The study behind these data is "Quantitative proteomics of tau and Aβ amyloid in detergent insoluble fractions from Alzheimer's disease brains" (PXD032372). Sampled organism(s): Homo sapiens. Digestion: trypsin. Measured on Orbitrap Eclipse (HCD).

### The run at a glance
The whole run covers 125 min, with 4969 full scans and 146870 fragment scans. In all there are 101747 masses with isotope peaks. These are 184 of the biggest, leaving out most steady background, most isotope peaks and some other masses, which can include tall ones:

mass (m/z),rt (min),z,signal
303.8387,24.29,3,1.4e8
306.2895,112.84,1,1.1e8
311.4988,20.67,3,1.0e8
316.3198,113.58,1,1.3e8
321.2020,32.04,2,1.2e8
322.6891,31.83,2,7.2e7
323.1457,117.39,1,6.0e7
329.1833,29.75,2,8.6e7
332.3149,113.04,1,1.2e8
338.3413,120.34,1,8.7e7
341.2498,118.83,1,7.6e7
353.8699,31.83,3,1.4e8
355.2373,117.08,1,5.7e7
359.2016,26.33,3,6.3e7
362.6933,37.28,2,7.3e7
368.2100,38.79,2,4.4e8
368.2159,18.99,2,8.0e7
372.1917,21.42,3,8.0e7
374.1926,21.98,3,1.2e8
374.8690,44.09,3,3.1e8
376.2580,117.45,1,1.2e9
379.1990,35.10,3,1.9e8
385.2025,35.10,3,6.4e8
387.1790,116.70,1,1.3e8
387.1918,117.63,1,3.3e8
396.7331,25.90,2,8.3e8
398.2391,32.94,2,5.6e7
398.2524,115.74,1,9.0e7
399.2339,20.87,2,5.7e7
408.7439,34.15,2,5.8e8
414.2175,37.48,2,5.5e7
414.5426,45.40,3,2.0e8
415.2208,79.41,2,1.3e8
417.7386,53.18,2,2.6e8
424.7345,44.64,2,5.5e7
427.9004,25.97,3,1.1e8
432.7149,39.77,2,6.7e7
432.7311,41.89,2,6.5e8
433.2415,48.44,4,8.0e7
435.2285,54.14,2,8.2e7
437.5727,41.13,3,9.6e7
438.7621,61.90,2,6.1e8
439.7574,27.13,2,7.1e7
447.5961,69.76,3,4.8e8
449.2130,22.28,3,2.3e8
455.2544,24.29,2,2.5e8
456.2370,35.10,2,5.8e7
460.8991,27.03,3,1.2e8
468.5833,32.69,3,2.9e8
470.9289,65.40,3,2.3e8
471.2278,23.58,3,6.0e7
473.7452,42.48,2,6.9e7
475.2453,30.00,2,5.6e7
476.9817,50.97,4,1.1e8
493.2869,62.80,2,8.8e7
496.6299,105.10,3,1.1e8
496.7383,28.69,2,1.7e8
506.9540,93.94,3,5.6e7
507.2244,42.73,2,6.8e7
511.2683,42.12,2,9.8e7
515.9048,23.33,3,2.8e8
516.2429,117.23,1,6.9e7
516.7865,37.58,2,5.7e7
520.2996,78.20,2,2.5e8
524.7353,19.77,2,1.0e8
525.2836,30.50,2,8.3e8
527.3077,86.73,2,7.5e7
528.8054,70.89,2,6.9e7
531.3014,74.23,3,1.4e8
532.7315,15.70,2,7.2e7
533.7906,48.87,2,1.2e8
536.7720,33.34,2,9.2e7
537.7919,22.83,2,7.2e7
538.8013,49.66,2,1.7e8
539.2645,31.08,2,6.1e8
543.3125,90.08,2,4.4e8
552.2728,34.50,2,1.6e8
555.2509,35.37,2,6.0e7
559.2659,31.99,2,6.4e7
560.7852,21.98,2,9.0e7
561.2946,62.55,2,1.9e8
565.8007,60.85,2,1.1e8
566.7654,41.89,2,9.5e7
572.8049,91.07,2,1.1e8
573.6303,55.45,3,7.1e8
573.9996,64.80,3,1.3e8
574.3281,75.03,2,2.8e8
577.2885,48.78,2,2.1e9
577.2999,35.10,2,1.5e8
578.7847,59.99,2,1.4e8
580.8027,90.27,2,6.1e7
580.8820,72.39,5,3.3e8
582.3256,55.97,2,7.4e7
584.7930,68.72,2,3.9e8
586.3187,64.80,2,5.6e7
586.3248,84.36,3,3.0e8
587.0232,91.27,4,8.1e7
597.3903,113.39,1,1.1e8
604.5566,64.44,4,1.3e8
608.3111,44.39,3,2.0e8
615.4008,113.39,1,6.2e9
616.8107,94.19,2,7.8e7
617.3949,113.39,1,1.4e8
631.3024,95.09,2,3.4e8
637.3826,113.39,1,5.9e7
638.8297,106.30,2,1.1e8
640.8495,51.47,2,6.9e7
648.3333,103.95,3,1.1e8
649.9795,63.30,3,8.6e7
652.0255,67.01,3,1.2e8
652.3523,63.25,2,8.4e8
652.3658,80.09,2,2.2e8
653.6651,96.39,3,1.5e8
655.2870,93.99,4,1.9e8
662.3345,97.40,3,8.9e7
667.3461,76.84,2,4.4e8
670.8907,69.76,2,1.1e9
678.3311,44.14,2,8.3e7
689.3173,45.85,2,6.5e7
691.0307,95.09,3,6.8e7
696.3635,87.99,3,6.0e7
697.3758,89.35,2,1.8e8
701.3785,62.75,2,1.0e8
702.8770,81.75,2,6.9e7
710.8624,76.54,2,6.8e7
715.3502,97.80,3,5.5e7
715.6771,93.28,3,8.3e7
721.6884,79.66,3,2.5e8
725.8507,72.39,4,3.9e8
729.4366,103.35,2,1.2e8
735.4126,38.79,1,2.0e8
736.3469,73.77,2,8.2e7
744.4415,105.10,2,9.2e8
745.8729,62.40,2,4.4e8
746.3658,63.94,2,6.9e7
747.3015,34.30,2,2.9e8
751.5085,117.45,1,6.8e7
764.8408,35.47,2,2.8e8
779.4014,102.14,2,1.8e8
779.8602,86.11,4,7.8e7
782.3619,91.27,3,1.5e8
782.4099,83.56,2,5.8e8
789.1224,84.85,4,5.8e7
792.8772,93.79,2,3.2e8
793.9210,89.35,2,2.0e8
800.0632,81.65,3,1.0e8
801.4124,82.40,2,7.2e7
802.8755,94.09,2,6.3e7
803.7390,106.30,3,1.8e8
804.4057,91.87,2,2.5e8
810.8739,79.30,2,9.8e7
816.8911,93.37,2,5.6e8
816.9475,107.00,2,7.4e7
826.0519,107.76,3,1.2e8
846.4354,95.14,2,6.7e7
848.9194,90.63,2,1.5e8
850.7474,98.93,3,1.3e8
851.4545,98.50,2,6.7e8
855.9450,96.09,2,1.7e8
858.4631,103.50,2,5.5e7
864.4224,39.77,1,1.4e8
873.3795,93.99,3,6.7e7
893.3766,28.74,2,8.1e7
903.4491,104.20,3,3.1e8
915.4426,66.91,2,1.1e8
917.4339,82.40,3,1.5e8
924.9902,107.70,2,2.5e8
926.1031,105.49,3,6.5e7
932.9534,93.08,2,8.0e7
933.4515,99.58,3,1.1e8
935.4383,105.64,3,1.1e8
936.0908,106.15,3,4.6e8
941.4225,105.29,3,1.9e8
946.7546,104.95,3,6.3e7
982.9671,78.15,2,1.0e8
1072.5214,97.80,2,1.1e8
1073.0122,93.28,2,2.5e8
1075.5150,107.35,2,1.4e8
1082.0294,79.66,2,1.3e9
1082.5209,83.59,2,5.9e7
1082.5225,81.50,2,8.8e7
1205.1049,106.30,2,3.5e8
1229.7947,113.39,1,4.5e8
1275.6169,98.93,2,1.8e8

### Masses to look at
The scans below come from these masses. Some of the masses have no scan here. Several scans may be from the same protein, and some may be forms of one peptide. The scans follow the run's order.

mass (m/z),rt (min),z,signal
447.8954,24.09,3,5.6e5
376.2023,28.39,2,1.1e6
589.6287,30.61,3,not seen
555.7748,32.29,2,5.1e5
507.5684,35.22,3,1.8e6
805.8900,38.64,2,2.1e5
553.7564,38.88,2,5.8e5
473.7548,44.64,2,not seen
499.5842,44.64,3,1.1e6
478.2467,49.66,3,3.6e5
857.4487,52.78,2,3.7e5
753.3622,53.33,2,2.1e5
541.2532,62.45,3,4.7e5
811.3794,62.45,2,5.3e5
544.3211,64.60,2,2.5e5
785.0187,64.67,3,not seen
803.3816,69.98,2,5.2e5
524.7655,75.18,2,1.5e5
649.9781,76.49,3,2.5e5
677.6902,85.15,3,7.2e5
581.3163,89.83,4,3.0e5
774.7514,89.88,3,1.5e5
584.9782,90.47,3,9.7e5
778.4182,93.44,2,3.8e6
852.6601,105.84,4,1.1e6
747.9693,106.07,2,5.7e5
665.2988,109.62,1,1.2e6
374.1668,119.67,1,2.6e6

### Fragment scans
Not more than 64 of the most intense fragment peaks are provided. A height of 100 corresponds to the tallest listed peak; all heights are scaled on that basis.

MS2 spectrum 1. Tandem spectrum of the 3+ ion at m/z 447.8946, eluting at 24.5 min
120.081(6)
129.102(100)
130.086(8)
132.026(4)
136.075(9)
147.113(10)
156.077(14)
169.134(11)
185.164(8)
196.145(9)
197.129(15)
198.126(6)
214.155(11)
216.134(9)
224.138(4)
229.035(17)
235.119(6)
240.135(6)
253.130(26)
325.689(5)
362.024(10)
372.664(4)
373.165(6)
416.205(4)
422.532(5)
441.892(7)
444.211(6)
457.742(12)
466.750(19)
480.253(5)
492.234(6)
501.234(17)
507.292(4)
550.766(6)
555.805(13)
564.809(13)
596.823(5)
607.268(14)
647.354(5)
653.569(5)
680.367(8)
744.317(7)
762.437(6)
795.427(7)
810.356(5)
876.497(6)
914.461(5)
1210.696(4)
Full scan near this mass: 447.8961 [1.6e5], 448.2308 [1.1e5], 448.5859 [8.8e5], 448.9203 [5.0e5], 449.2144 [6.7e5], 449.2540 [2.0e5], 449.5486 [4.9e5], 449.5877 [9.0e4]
Potential peptides:
1. QIVSAVHYC[+57.0215]HK: almost certain, 99%
Fragment matches: {"y1 +K": 147.113, "y4 +YC[+57.0215]H": 607.268, "y5 +H": 744.317, "y5^2": 372.664, "y8^2 +SAV": 501.234, "y9^2 +V": 550.766, "y1-H2O": 129.102, "y1-NH3": 130.086, "y8-H2O^2": 492.234, "b2-H2O": 224.138, "a2": 214.155, "precursor-H2O^3": 441.892, "Y immonium": 136.075}

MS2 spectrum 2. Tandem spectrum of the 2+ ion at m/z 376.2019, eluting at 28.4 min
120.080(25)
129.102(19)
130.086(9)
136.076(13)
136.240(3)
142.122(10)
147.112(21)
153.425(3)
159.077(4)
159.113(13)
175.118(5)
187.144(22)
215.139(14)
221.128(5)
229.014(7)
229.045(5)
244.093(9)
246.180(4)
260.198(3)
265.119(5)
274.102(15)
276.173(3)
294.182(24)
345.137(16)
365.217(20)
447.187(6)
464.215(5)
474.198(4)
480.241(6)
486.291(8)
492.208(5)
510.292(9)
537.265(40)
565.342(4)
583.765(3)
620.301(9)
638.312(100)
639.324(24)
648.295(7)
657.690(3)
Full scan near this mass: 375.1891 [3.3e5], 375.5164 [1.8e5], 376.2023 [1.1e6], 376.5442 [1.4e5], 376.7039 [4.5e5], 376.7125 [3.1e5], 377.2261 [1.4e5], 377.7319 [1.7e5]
Potential peptides:
1. ITGDAFK: almost certain, 99%
Fragment matches: {"y1 +K": 147.112, "y2 +F": 294.182, "y3 +A": 365.217, "y4 +D": 480.241, "y5 +G": 537.265, "y6 +T": 638.312, "b2 +IT": 215.139, "y1-H2O": 129.102, "y1-NH3": 130.086, "y6-H2O": 620.301, "a2": 187.144, "int. TG": 159.077, "int. GDA": 244.093, "int. TGD": 274.102, "int. TGDA": 345.137, "F immonium": 120.080}

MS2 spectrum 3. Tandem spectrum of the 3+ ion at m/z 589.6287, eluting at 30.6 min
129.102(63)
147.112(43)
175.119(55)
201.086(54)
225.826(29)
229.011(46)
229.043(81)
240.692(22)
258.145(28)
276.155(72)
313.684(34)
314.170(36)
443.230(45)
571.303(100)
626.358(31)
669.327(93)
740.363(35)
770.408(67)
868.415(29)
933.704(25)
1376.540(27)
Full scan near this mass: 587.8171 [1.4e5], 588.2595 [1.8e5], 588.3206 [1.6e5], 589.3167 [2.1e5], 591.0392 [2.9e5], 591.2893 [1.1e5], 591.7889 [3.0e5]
Potential peptides:
1. RNTAPEAQESGPPSGLR: highly likely, 90%
Fragment matches: {"y1 +R": 175.119, "y6": 626.358, "y6^2": 313.684, "y8 +SG": 770.408, "b4": 443.230, "b6 +PE": 669.327, "b7 +A": 740.363, "b8 +Q": 868.415, "int. SGL": 258.145}

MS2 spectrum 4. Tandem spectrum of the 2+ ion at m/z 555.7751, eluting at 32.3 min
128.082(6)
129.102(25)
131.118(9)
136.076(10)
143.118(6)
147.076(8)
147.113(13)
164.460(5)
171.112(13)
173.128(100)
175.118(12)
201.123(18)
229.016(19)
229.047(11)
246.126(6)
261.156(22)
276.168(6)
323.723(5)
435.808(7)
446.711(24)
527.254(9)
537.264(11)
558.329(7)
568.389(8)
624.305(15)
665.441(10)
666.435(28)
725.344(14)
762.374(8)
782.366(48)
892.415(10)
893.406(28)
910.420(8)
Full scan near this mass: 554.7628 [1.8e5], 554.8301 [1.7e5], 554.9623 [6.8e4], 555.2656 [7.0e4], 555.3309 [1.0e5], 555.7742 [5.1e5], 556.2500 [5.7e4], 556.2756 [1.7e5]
Potential peptides:
1. SLQGTSFENK: almost certain, 99%
Fragment matches: {"y1 +K": 147.113, "y2 +N": 261.156, "y4 +FE": 537.264, "y5 +S": 624.305, "y6 +T": 725.344, "y7 +G": 782.366, "y8 +Q": 910.420, "b2 +SL": 201.123, "y1-H2O": 129.102, "y8-H2O": 892.415, "y8-NH3": 893.406, "y8-H2O^2": 446.711, "a2": 173.128}

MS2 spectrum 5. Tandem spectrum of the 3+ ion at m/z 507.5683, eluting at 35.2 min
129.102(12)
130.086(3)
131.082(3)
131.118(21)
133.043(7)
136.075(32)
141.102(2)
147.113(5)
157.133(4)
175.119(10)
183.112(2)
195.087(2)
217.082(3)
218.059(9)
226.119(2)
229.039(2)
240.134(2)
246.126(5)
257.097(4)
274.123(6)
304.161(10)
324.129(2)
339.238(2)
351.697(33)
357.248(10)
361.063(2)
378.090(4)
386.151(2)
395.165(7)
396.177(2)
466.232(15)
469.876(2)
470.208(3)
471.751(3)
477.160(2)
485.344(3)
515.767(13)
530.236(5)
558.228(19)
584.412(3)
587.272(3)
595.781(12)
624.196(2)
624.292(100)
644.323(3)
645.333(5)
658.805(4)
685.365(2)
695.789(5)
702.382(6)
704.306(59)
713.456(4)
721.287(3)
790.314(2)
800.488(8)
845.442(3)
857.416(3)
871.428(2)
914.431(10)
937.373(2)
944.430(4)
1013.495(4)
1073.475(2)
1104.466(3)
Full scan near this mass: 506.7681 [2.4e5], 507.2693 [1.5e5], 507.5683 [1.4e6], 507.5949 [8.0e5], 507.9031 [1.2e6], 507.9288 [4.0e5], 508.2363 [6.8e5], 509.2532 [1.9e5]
Potential peptides:
1. LC[+57.0215]GC[+57.0215]VGGDLREER: almost certain, 99%
Fragment matches: {"y1 +R": 175.119, "y2 +E": 304.161, "y5 +LRE": 702.382, "y5^2": 351.697, "y8^2 +GGD": 466.232, "y9^2 +V": 515.767, "y10^2 +C[+57.0215]": 595.781, "y11^2 +G": 624.292, "y12^2 +C[+57.0215]": 704.306, "y12^3": 469.876, "b2 +LC[+57.0215]": 274.123, "y5-NH3": 685.365, "y7-NH3": 857.416, "y8-NH3": 914.431, "y9-NH3": 1013.495, "y10-NH3^2": 587.272, "y12-NH3^2": 695.789, "a2": 246.126, "int. C[+57.0215]G": 218.059, "int. C[+57.0215]GC[+57.0215]": 378.090, "int. C[+57.0215]GC[+57.0215]V": 477.160, "C(cam) immonium": 133.043, "y12^3 iso1": 470.208}
Apparently also in the isolation window: HGEAYYSEVKPLK/3 at m/z 507.59, with y1 147.113, b2 195.087, b3 324.129, y3 357.248, b4 395.165, y4 485.344, b5 558.228, y5 584.412, y6 713.456, b6 721.287, y7 800.488

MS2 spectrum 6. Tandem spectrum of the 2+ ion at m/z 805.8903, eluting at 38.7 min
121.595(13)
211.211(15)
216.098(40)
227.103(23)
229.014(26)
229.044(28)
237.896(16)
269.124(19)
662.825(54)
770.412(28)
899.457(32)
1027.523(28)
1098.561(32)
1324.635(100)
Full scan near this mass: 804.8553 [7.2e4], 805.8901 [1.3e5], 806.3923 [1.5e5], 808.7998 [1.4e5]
Potential peptides:
1. NTAPEAQESGPPSGLR: highly likely, 90%
Fragment matches: {"y8": 770.412, "y9 +E": 899.457, "y10 +Q": 1027.523, "y11 +A": 1098.561, "y13 +PE": 1324.635, "y13^2": 662.825, "b2 +NT": 216.098, "b3-H2O": 269.124, "int. PE": 227.103}

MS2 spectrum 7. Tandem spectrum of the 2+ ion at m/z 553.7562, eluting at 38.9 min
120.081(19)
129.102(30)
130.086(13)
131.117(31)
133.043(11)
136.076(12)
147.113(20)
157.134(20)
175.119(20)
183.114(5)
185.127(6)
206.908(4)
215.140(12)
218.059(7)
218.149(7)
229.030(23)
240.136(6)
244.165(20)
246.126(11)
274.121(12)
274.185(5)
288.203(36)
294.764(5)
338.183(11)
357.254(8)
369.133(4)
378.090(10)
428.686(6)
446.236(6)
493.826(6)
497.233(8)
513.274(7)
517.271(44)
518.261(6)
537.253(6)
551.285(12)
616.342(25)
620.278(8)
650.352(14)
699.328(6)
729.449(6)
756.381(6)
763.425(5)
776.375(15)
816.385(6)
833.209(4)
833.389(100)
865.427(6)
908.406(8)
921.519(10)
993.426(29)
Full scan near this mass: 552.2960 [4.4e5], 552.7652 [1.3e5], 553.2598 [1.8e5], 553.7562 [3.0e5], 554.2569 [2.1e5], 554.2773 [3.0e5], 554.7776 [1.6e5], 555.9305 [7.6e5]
Compared with scan 5, the neutral mass is about 414.19 Da lighter. Shared peaks include scan 5's b2 and y1. Shifted by that mass: scan 5's y5 to 288.203 (y2 here).
Potential peptides:
1. LC[+57.0215]GC[+57.0215]VGGDLR: almost certain, 99%
Fragment matches: {"y1 +R": 175.119, "y2 +L": 288.203, "y5 +GGD": 517.271, "y6 +V": 616.342, "y7 +C[+57.0215]": 776.375, "y8 +G": 833.389, "y9 +C[+57.0215]": 993.426, "b2 +LC[+57.0215]": 274.121, "a2": 246.126, "int. C[+57.0215]G": 218.059, "int. C[+57.0215]GC[+57.0215]": 378.090, "C(cam) immonium": 133.043}

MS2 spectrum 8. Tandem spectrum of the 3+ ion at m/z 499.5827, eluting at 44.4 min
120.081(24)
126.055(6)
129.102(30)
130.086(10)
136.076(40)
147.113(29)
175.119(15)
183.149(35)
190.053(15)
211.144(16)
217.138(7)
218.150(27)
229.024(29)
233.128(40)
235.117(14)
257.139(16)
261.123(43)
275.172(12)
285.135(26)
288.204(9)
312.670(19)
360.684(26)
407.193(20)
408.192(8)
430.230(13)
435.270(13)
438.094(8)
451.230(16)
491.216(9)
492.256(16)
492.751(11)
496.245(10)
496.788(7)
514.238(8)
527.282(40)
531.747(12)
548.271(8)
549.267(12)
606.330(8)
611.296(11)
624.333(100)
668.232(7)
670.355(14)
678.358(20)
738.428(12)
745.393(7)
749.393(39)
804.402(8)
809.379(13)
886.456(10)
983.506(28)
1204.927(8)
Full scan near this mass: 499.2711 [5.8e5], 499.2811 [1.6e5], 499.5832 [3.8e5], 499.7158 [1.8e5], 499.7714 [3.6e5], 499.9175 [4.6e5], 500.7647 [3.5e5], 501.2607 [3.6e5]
Potential peptides:
1. HFTQPHAQDFLR: almost certain, 99%
Fragment matches: {"y1 +R": 175.119, "y2 +L": 288.204, "y3 +F": 435.270, "y5 +QD": 678.358, "y6 +A": 749.393, "y7 +H": 886.456, "y8 +P": 983.506, "y8^2": 492.256, "b2 +HF": 285.135, "b4 +TQ": 514.238, "b5 +P": 611.296, "b9^2": 531.747, "a2": 257.139, "F immonium": 120.081}

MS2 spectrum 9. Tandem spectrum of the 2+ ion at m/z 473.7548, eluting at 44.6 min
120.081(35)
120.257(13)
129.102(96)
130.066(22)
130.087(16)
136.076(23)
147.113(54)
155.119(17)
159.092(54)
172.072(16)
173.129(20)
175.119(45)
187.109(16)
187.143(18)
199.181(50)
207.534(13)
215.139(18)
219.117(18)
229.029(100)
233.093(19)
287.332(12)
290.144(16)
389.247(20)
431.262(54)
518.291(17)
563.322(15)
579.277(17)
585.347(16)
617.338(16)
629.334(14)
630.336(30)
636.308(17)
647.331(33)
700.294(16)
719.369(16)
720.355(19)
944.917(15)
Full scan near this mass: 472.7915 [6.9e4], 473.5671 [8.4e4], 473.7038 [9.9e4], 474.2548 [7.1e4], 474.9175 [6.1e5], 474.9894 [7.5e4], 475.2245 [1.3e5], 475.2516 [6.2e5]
Potential peptides: no confident match

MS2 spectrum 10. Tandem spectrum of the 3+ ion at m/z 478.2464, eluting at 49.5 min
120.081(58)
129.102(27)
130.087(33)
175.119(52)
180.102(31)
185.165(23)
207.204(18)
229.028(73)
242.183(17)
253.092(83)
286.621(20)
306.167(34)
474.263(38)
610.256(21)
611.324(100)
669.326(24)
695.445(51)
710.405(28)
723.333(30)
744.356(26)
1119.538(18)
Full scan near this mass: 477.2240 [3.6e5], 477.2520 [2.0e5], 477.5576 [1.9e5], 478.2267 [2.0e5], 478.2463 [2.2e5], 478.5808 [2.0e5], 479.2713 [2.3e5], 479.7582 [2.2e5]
Potential peptides:
1. DHAGASALVHALDR: highly likely, 90%
Fragment matches: {"y1 +R": 175.119, "y4 +ALD": 474.263, "y5 +H": 611.324, "y5^2": 306.167, "y6 +V": 710.405, "b2 +DH": 253.092, "b7": 610.256, "b8 +L": 723.333}

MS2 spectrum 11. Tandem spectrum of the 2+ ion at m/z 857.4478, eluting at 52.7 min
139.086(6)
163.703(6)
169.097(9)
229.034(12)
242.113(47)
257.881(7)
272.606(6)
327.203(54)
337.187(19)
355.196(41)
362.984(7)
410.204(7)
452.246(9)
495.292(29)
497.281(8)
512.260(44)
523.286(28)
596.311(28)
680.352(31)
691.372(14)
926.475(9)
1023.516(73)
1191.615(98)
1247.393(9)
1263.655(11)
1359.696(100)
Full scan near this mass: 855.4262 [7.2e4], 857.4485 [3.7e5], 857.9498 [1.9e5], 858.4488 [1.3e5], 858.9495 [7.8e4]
Potential peptides:
1. PSGLPAPAPGPTSSPGPAR: highly likely, 90%
Fragment matches: {"y5": 497.281, "y10": 926.475, "y11 +P": 1023.516, "y11^2": 512.260, "y13 +PA": 1191.615, "y13^2": 596.311, "y15 +PA": 1359.696, "y15^2": 680.352, "b3 +PSG": 242.113, "b4 +L": 355.196, "b5 +P": 452.246, "b6 +A": 523.286, "b8 +PA": 691.372, "b4-H2O": 337.187, "a4": 327.203, "a6": 495.292, "int. PA": 169.097}

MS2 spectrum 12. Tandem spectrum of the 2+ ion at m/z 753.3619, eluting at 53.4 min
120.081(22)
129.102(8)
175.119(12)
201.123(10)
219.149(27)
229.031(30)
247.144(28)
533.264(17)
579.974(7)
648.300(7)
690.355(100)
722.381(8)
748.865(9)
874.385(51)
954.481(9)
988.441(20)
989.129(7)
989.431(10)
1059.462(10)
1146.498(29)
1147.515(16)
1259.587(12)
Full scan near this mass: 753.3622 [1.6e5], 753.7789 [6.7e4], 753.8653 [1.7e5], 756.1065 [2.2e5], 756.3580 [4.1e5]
Potential peptides:
1. VFISANPEDTGAER: almost certain, 99%
Fragment matches: {"y1 +R": 175.119, "y5": 533.264, "y6 +D": 648.300, "y8 +PE": 874.385, "y9 +N": 988.441, "y10 +A": 1059.462, "y11 +S": 1146.498, "y12 +I": 1259.587, "b2 +VF": 247.144, "a2": 219.149, "int. IS": 201.123, "F immonium": 120.081}

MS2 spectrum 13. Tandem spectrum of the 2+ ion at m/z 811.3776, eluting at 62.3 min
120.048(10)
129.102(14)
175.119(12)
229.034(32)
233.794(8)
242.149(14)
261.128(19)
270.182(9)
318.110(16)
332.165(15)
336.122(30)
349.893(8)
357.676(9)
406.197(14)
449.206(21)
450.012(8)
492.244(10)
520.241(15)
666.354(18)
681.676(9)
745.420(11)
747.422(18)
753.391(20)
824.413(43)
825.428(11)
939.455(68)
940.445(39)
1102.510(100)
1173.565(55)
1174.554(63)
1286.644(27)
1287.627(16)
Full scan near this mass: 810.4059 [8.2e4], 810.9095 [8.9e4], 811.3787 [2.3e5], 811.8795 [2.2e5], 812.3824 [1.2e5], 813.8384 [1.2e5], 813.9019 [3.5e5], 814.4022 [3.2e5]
Potential peptides:
1. STM[+15.9949]LAYDASSIQYR: almost certain, 99%
Fragment matches: {"y1 +R": 175.119, "y5": 666.354, "y6 +S": 753.391, "y7 +A": 824.413, "y8 +D": 939.455, "y9 +Y": 1102.510, "y10 +A": 1173.565, "y11 +L": 1286.644, "b3 +STM[+15.9949]": 336.122, "b4 +L": 449.206, "b5 +A": 520.241, "b3-H2O": 318.110, "int. IQ": 242.149, "int. M[+15.9949]L": 261.128, "int. M[+15.9949]LA": 332.165, "int. SIQY": 492.244}

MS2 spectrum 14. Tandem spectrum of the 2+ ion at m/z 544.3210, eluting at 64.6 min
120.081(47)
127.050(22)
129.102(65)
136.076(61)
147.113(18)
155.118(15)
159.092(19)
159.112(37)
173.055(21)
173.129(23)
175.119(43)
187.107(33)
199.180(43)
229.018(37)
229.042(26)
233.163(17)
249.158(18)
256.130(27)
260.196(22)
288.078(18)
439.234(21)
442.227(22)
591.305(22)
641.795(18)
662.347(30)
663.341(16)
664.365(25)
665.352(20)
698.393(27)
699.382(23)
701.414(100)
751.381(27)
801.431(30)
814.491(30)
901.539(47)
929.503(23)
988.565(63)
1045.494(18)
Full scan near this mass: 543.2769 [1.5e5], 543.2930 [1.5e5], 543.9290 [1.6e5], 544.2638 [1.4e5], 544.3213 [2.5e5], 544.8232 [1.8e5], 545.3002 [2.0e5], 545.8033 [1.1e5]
Potential peptides:
1. VSSIAQEILK: almost certain, 99%
Fragment matches: {"y1 +K": 147.113, "y2 +L": 260.196, "y6": 701.414, "y8 +SI": 901.539, "y9 +S": 988.565, "b2 +VS": 187.107, "y1-H2O": 129.102, "b3-H2O": 256.130, "a2": 159.112, "int. IAQE": 442.227}

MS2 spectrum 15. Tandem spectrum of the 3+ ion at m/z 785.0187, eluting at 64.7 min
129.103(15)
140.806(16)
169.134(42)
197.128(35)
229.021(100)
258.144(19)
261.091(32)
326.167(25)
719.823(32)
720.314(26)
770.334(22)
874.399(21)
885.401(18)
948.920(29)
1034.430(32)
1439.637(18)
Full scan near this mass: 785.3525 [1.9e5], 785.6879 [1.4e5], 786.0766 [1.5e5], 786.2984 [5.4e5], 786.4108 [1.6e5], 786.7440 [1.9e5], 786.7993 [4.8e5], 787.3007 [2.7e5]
Potential peptides:
1. MEPVELDTPGHLC[+57.0215]PDSPESSR: highly likely, 90%
Fragment matches: {"y8": 874.399, "y9 +C[+57.0215]": 1034.430, "y13^2": 719.823, "y14^2 +T": 770.334, "y17^2 +ELD": 948.920, "b2 +ME": 261.091}

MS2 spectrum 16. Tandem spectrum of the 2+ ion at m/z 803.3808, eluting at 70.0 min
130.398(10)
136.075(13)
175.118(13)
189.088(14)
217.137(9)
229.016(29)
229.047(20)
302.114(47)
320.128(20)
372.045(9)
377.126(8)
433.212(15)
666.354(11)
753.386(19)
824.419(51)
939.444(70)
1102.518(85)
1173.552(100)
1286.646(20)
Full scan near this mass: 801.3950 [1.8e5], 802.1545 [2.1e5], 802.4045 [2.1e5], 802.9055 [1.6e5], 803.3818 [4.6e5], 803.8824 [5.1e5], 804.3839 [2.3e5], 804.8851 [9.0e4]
Against scan 13, the neutral mass is about 15.99 Da lighter. The peaks in common include that scan's y1, y5, y6, y7, y8, y9, y10 and y11. Shifted by that mass: that scan's b3 to 320.128, b4 to 433.212.
Potential peptides:
1. STMLAYDASSIQYR: almost certain, 99%
Fragment matches: {"y1 +R": 175.118, "y5": 666.354, "y6 +S": 753.386, "y7 +A": 824.419, "y8 +D": 939.444, "y9 +Y": 1102.518, "y10 +A": 1173.552, "y11 +L": 1286.646, "b2 +ST": 189.088, "b3 +M": 320.128, "b4 +L": 433.212, "b3-H2O": 302.114, "Y immonium": 136.075}

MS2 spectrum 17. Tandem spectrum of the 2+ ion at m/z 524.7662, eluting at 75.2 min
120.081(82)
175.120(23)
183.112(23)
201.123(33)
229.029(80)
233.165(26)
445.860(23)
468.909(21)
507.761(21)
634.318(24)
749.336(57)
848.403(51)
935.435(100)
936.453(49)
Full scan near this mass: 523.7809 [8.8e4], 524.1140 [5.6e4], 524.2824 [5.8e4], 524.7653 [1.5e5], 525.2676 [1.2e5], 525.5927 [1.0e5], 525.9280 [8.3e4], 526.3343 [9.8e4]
Potential peptides:
1. ISVDC[+57.0215]LWR: almost certain, 99%
Fragment matches: {"y1 +R": 175.120, "y4 +C[+57.0215]LW": 634.318, "y5 +D": 749.336, "y6 +V": 848.403, "y7 +S": 935.435, "b2 +IS": 201.123, "b2-H2O": 183.112}

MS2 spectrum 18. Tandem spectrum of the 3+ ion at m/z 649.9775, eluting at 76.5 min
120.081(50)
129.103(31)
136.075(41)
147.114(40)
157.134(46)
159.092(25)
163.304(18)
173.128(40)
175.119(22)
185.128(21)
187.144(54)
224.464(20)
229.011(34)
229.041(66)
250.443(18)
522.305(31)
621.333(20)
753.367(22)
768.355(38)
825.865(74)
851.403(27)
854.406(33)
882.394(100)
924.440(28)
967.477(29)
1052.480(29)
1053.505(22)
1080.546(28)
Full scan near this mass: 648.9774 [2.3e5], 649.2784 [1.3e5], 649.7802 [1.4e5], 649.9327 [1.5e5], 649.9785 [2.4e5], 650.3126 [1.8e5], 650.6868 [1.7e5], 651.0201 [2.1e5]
Potential peptides:
1. ALLDFERHDDDELGFR: highly likely, 90%
Fragment matches: {"y1 +R": 175.119, "y5": 621.333, "y7 +DD": 851.403, "y12^2": 768.355, "y13^2 +D": 825.865, "y14^2 +L": 882.394, "b2 +AL": 185.128, "a2": 157.134, "F immonium": 120.081}

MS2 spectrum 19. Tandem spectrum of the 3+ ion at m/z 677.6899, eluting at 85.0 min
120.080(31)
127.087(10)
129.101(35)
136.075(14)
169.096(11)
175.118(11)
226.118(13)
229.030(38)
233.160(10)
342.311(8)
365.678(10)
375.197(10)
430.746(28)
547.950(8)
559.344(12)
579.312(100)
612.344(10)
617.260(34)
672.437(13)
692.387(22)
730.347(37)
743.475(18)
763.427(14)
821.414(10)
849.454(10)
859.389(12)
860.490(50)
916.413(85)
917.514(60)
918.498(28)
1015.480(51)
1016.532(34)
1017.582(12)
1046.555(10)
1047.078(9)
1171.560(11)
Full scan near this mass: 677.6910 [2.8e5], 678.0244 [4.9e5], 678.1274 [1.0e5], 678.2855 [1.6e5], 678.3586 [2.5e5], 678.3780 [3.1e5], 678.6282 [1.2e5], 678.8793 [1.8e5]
Potential peptides:
1. SHSTGFIEGVVGPALPSTFK: almost certain, 99%
Fragment matches: {"y5": 579.312, "y6 +L": 692.387, "y7 +A": 763.427, "y8 +P": 860.490, "y8^2": 430.746, "y9 +G": 917.514, "b6": 617.260, "b7 +I": 730.347, "b7^2": 365.678, "b8 +E": 859.389, "b9 +G": 916.413, "b10 +V": 1015.480, "b12 +VG": 1171.560, "y1-H2O": 129.101, "int. PA": 169.096, "int. GPA": 226.118, "F immonium": 120.080}

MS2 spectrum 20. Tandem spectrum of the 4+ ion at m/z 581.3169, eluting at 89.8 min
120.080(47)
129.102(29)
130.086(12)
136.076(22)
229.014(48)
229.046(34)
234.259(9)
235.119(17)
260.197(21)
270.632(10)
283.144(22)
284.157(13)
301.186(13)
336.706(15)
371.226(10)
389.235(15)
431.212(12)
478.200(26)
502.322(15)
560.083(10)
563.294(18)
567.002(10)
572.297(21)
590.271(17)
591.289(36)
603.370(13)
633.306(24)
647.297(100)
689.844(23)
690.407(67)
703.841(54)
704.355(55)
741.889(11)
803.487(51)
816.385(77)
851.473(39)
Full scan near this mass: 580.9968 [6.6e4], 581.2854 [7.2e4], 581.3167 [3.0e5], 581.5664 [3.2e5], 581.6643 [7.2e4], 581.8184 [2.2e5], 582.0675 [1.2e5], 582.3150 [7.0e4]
Potential peptides:
1. LDVNKMDPHENILLSTLEIK: almost certain, 99%
Fragment matches: {"y2 +IK": 260.197, "y3 +E": 389.235, "y4 +L": 502.322, "y5 +T": 603.370, "y6 +S": 690.407, "y7 +L": 803.487, "b7": 816.385, "b10^2 +PHE": 590.271, "b11^2 +N": 647.297, "b12^2 +I": 703.841, "y1-H2O": 129.102, "y1-NH3": 130.086, "y3-H2O": 371.226, "y6-H2O^2": 336.706, "int. PH": 235.119, "int. STLE": 431.212, "int. PHEN": 478.200, "int. PHENI": 591.289}

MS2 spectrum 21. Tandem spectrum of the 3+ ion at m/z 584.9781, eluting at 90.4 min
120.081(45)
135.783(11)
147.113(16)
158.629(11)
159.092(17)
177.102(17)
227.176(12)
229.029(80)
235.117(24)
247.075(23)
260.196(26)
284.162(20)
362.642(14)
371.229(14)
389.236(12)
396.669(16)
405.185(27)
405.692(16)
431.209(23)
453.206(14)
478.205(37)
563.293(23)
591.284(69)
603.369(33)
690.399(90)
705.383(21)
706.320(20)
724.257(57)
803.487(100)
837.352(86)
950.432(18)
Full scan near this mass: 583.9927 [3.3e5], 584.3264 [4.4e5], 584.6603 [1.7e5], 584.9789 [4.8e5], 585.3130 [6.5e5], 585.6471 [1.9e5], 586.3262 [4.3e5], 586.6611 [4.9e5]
Against scan 20, the neutral mass is about 569.33 Da lighter. Shared peaks include scan 20's y2, y3, y5, y6 and y7. Shifted by that mass, divided by the ion's charge: scan 20's b11^2 to 362.642 (b6^2 here).
Potential peptides:
1. MDPHENILLSTLEIK: almost certain, 99%
Fragment matches: {"y1 +K": 147.113, "y2 +I": 260.196, "y3 +E": 389.236, "y5 +TL": 603.369, "y6 +S": 690.399, "y7 +L": 803.487, "b2 +MD": 247.075, "b6^2": 362.642, "b7 +I": 837.352, "b8 +L": 950.432, "y3-H2O": 371.229, "int. IL": 227.176, "int. PH": 235.117, "int. STLE": 431.209, "int. PHEN": 478.205, "int. PHENI": 591.284}

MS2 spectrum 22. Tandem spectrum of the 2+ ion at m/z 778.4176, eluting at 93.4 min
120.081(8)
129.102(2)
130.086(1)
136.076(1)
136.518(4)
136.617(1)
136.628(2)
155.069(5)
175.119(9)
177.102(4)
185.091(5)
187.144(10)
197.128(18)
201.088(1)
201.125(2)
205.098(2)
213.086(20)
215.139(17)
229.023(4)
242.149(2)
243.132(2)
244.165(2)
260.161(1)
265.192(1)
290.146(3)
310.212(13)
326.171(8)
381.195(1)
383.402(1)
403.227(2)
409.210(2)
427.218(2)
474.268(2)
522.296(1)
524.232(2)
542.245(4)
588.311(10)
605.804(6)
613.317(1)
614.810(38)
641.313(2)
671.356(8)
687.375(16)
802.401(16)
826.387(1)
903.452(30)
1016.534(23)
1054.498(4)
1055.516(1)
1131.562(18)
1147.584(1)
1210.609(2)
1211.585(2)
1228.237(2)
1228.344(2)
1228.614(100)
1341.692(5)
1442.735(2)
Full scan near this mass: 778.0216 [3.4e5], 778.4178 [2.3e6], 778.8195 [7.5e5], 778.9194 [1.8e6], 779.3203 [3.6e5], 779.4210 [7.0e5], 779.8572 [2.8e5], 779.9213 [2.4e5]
Potential peptides:
1. ITIPDLTDVNAIDR: almost certain, 99%
Fragment matches: {"y1 +R": 175.119, "y2 +D": 290.146, "y3 +I": 403.227, "y4 +A": 474.268, "y5 +N": 588.311, "y6 +V": 687.375, "y7 +D": 802.401, "y8 +T": 903.452, "y9 +L": 1016.534, "y10 +D": 1131.562, "y11 +P": 1228.614, "y11^2": 614.810, "y12 +I": 1341.692, "y12^2": 671.356, "y13 +T": 1442.735, "b2 +IT": 215.139, "y11-H2O": 1210.609, "y11-NH3": 1211.585, "y11-H2O^2": 605.804, "b2-H2O": 197.128, "b3-H2O": 310.212, "b5-H2O": 522.296, "a2": 187.144, "int. PD-CO": 185.091, "int. PD": 213.086, "int. IPD": 326.171, "int. TIPD": 427.218, "int. PDLTD": 542.245, "int. PDLTDV": 641.313}

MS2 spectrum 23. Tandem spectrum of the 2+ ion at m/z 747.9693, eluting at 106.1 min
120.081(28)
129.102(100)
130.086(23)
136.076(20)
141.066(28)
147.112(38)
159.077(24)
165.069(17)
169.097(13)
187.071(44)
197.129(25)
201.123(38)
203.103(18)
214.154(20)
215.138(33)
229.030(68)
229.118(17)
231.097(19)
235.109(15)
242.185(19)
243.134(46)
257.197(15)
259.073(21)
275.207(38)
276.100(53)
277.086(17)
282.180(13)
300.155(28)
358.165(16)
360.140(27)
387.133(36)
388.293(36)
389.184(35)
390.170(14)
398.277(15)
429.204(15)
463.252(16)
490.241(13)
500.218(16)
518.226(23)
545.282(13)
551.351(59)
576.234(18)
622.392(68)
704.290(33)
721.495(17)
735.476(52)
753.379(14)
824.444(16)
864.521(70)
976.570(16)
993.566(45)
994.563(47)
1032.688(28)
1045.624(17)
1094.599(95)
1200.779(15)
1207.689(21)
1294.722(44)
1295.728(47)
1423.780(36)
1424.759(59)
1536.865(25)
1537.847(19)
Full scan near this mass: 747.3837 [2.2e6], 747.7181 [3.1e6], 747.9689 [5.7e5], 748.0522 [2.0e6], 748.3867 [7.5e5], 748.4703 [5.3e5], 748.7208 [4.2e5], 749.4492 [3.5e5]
Potential peptides:
1. KLGVPLLPLTPAIY: about even, 60%
Fragment matches: {"y4": 463.252, "b2 +KL": 242.185, "b4 +GV": 398.277, "b7 +PLL": 721.495, "b10 +PLT": 1032.688, "b12 +PA": 1200.779, "b3-NH3": 282.180, "Y immonium": 136.076}

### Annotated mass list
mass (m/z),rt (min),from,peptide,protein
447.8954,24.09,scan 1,QIVSAVHYC[+57.0215]HK,NUAK1
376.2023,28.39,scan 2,ITGDAFK,FUBP3
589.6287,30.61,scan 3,RNTAPEAQESGPPSGLR,ANKRD34A
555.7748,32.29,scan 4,SLQGTSFENK,PTPRK
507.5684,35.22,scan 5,LC[+57.0215]GC[+57.0215]VGGDLREER,ACSF3
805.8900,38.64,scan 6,NTAPEAQESGPPSGLR,ANKRD34A
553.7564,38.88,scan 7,LC[+57.0215]GC[+57.0215]VGGDLR,ACSF3
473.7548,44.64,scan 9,unknown,-
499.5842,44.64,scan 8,HFTQPHAQDFLR,ACSF3
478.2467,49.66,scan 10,DHAGASALVHALDR,ANKRD34A
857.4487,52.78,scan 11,PSGLPAPAPGPTSSPGPAR,TTC9B
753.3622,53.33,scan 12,VFISANPEDTGAER,NWD2
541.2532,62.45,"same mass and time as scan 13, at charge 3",STM[+15.9949]LAYDASSIQYR,GABRB2
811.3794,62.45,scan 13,STM[+15.9949]LAYDASSIQYR,GABRB2
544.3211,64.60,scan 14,VSSIAQEILK,RAPGEF5
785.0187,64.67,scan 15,MEPVELDTPGHLC[+57.0215]PDSPESSR,ANKRD34A
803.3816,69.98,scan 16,STMLAYDASSIQYR,GABRB2
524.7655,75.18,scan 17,ISVDC[+57.0215]LWR,NWD2
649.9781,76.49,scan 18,ALLDFERHDDDELGFR,SGSM3
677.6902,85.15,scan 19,SHSTGFIEGVVGPALPSTFK,NUAK1
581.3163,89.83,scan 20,LDVNKMDPHENILLSTLEIK,a variant or close relative of GABRB2
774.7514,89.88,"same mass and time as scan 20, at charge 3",LDVNKMDPHENILLSTLEIK,a variant or close relative of GABRB2
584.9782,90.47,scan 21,MDPHENILLSTLEIK,GABRB2
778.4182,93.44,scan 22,ITIPDLTDVNAIDR,GABRB2
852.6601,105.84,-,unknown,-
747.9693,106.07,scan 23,KLGVPLLPLTPAIY (uncertain),"ACSF3, if the peptide is right"
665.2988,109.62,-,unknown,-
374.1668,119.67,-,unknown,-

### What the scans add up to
- Scans 1 and 19: 2 peptides of NUAK family SNF1-like kinase 1 (NUAK1, O60285). These scans cover residues 161-171 and 411-430 of its 661 residues.
- Scans 3, 6, 10 and 15: 4 peptides of Ankyrin repeat domain-containing protein 34A (ANKRD34A, Q69YU3). These scans cover residues 108-121, 314-330 and 336-356 of its 496 residues.
- Scans 5, 7 and 8: 3 peptides of Malonate--CoA ligase ACSF3, mitochondrial (ACSF3, Q4G176). These scans cover residues 85-97 and 307-318 of its 576 residues. Scan 23 may belong here too.
- Scans 12 and 17: 2 peptides of NACHT and WD repeat domain-containing protein 2 (NWD2, Q9ULI1). These scans cover residues 43-56 and 1684-1691 of its 1742 residues.
- Scans 13, 16, 20, 21 and 22: 4 peptides of Gamma-aminobutyric acid receptor subunit beta-2 (GABRB2, P47870) or of its close relatives.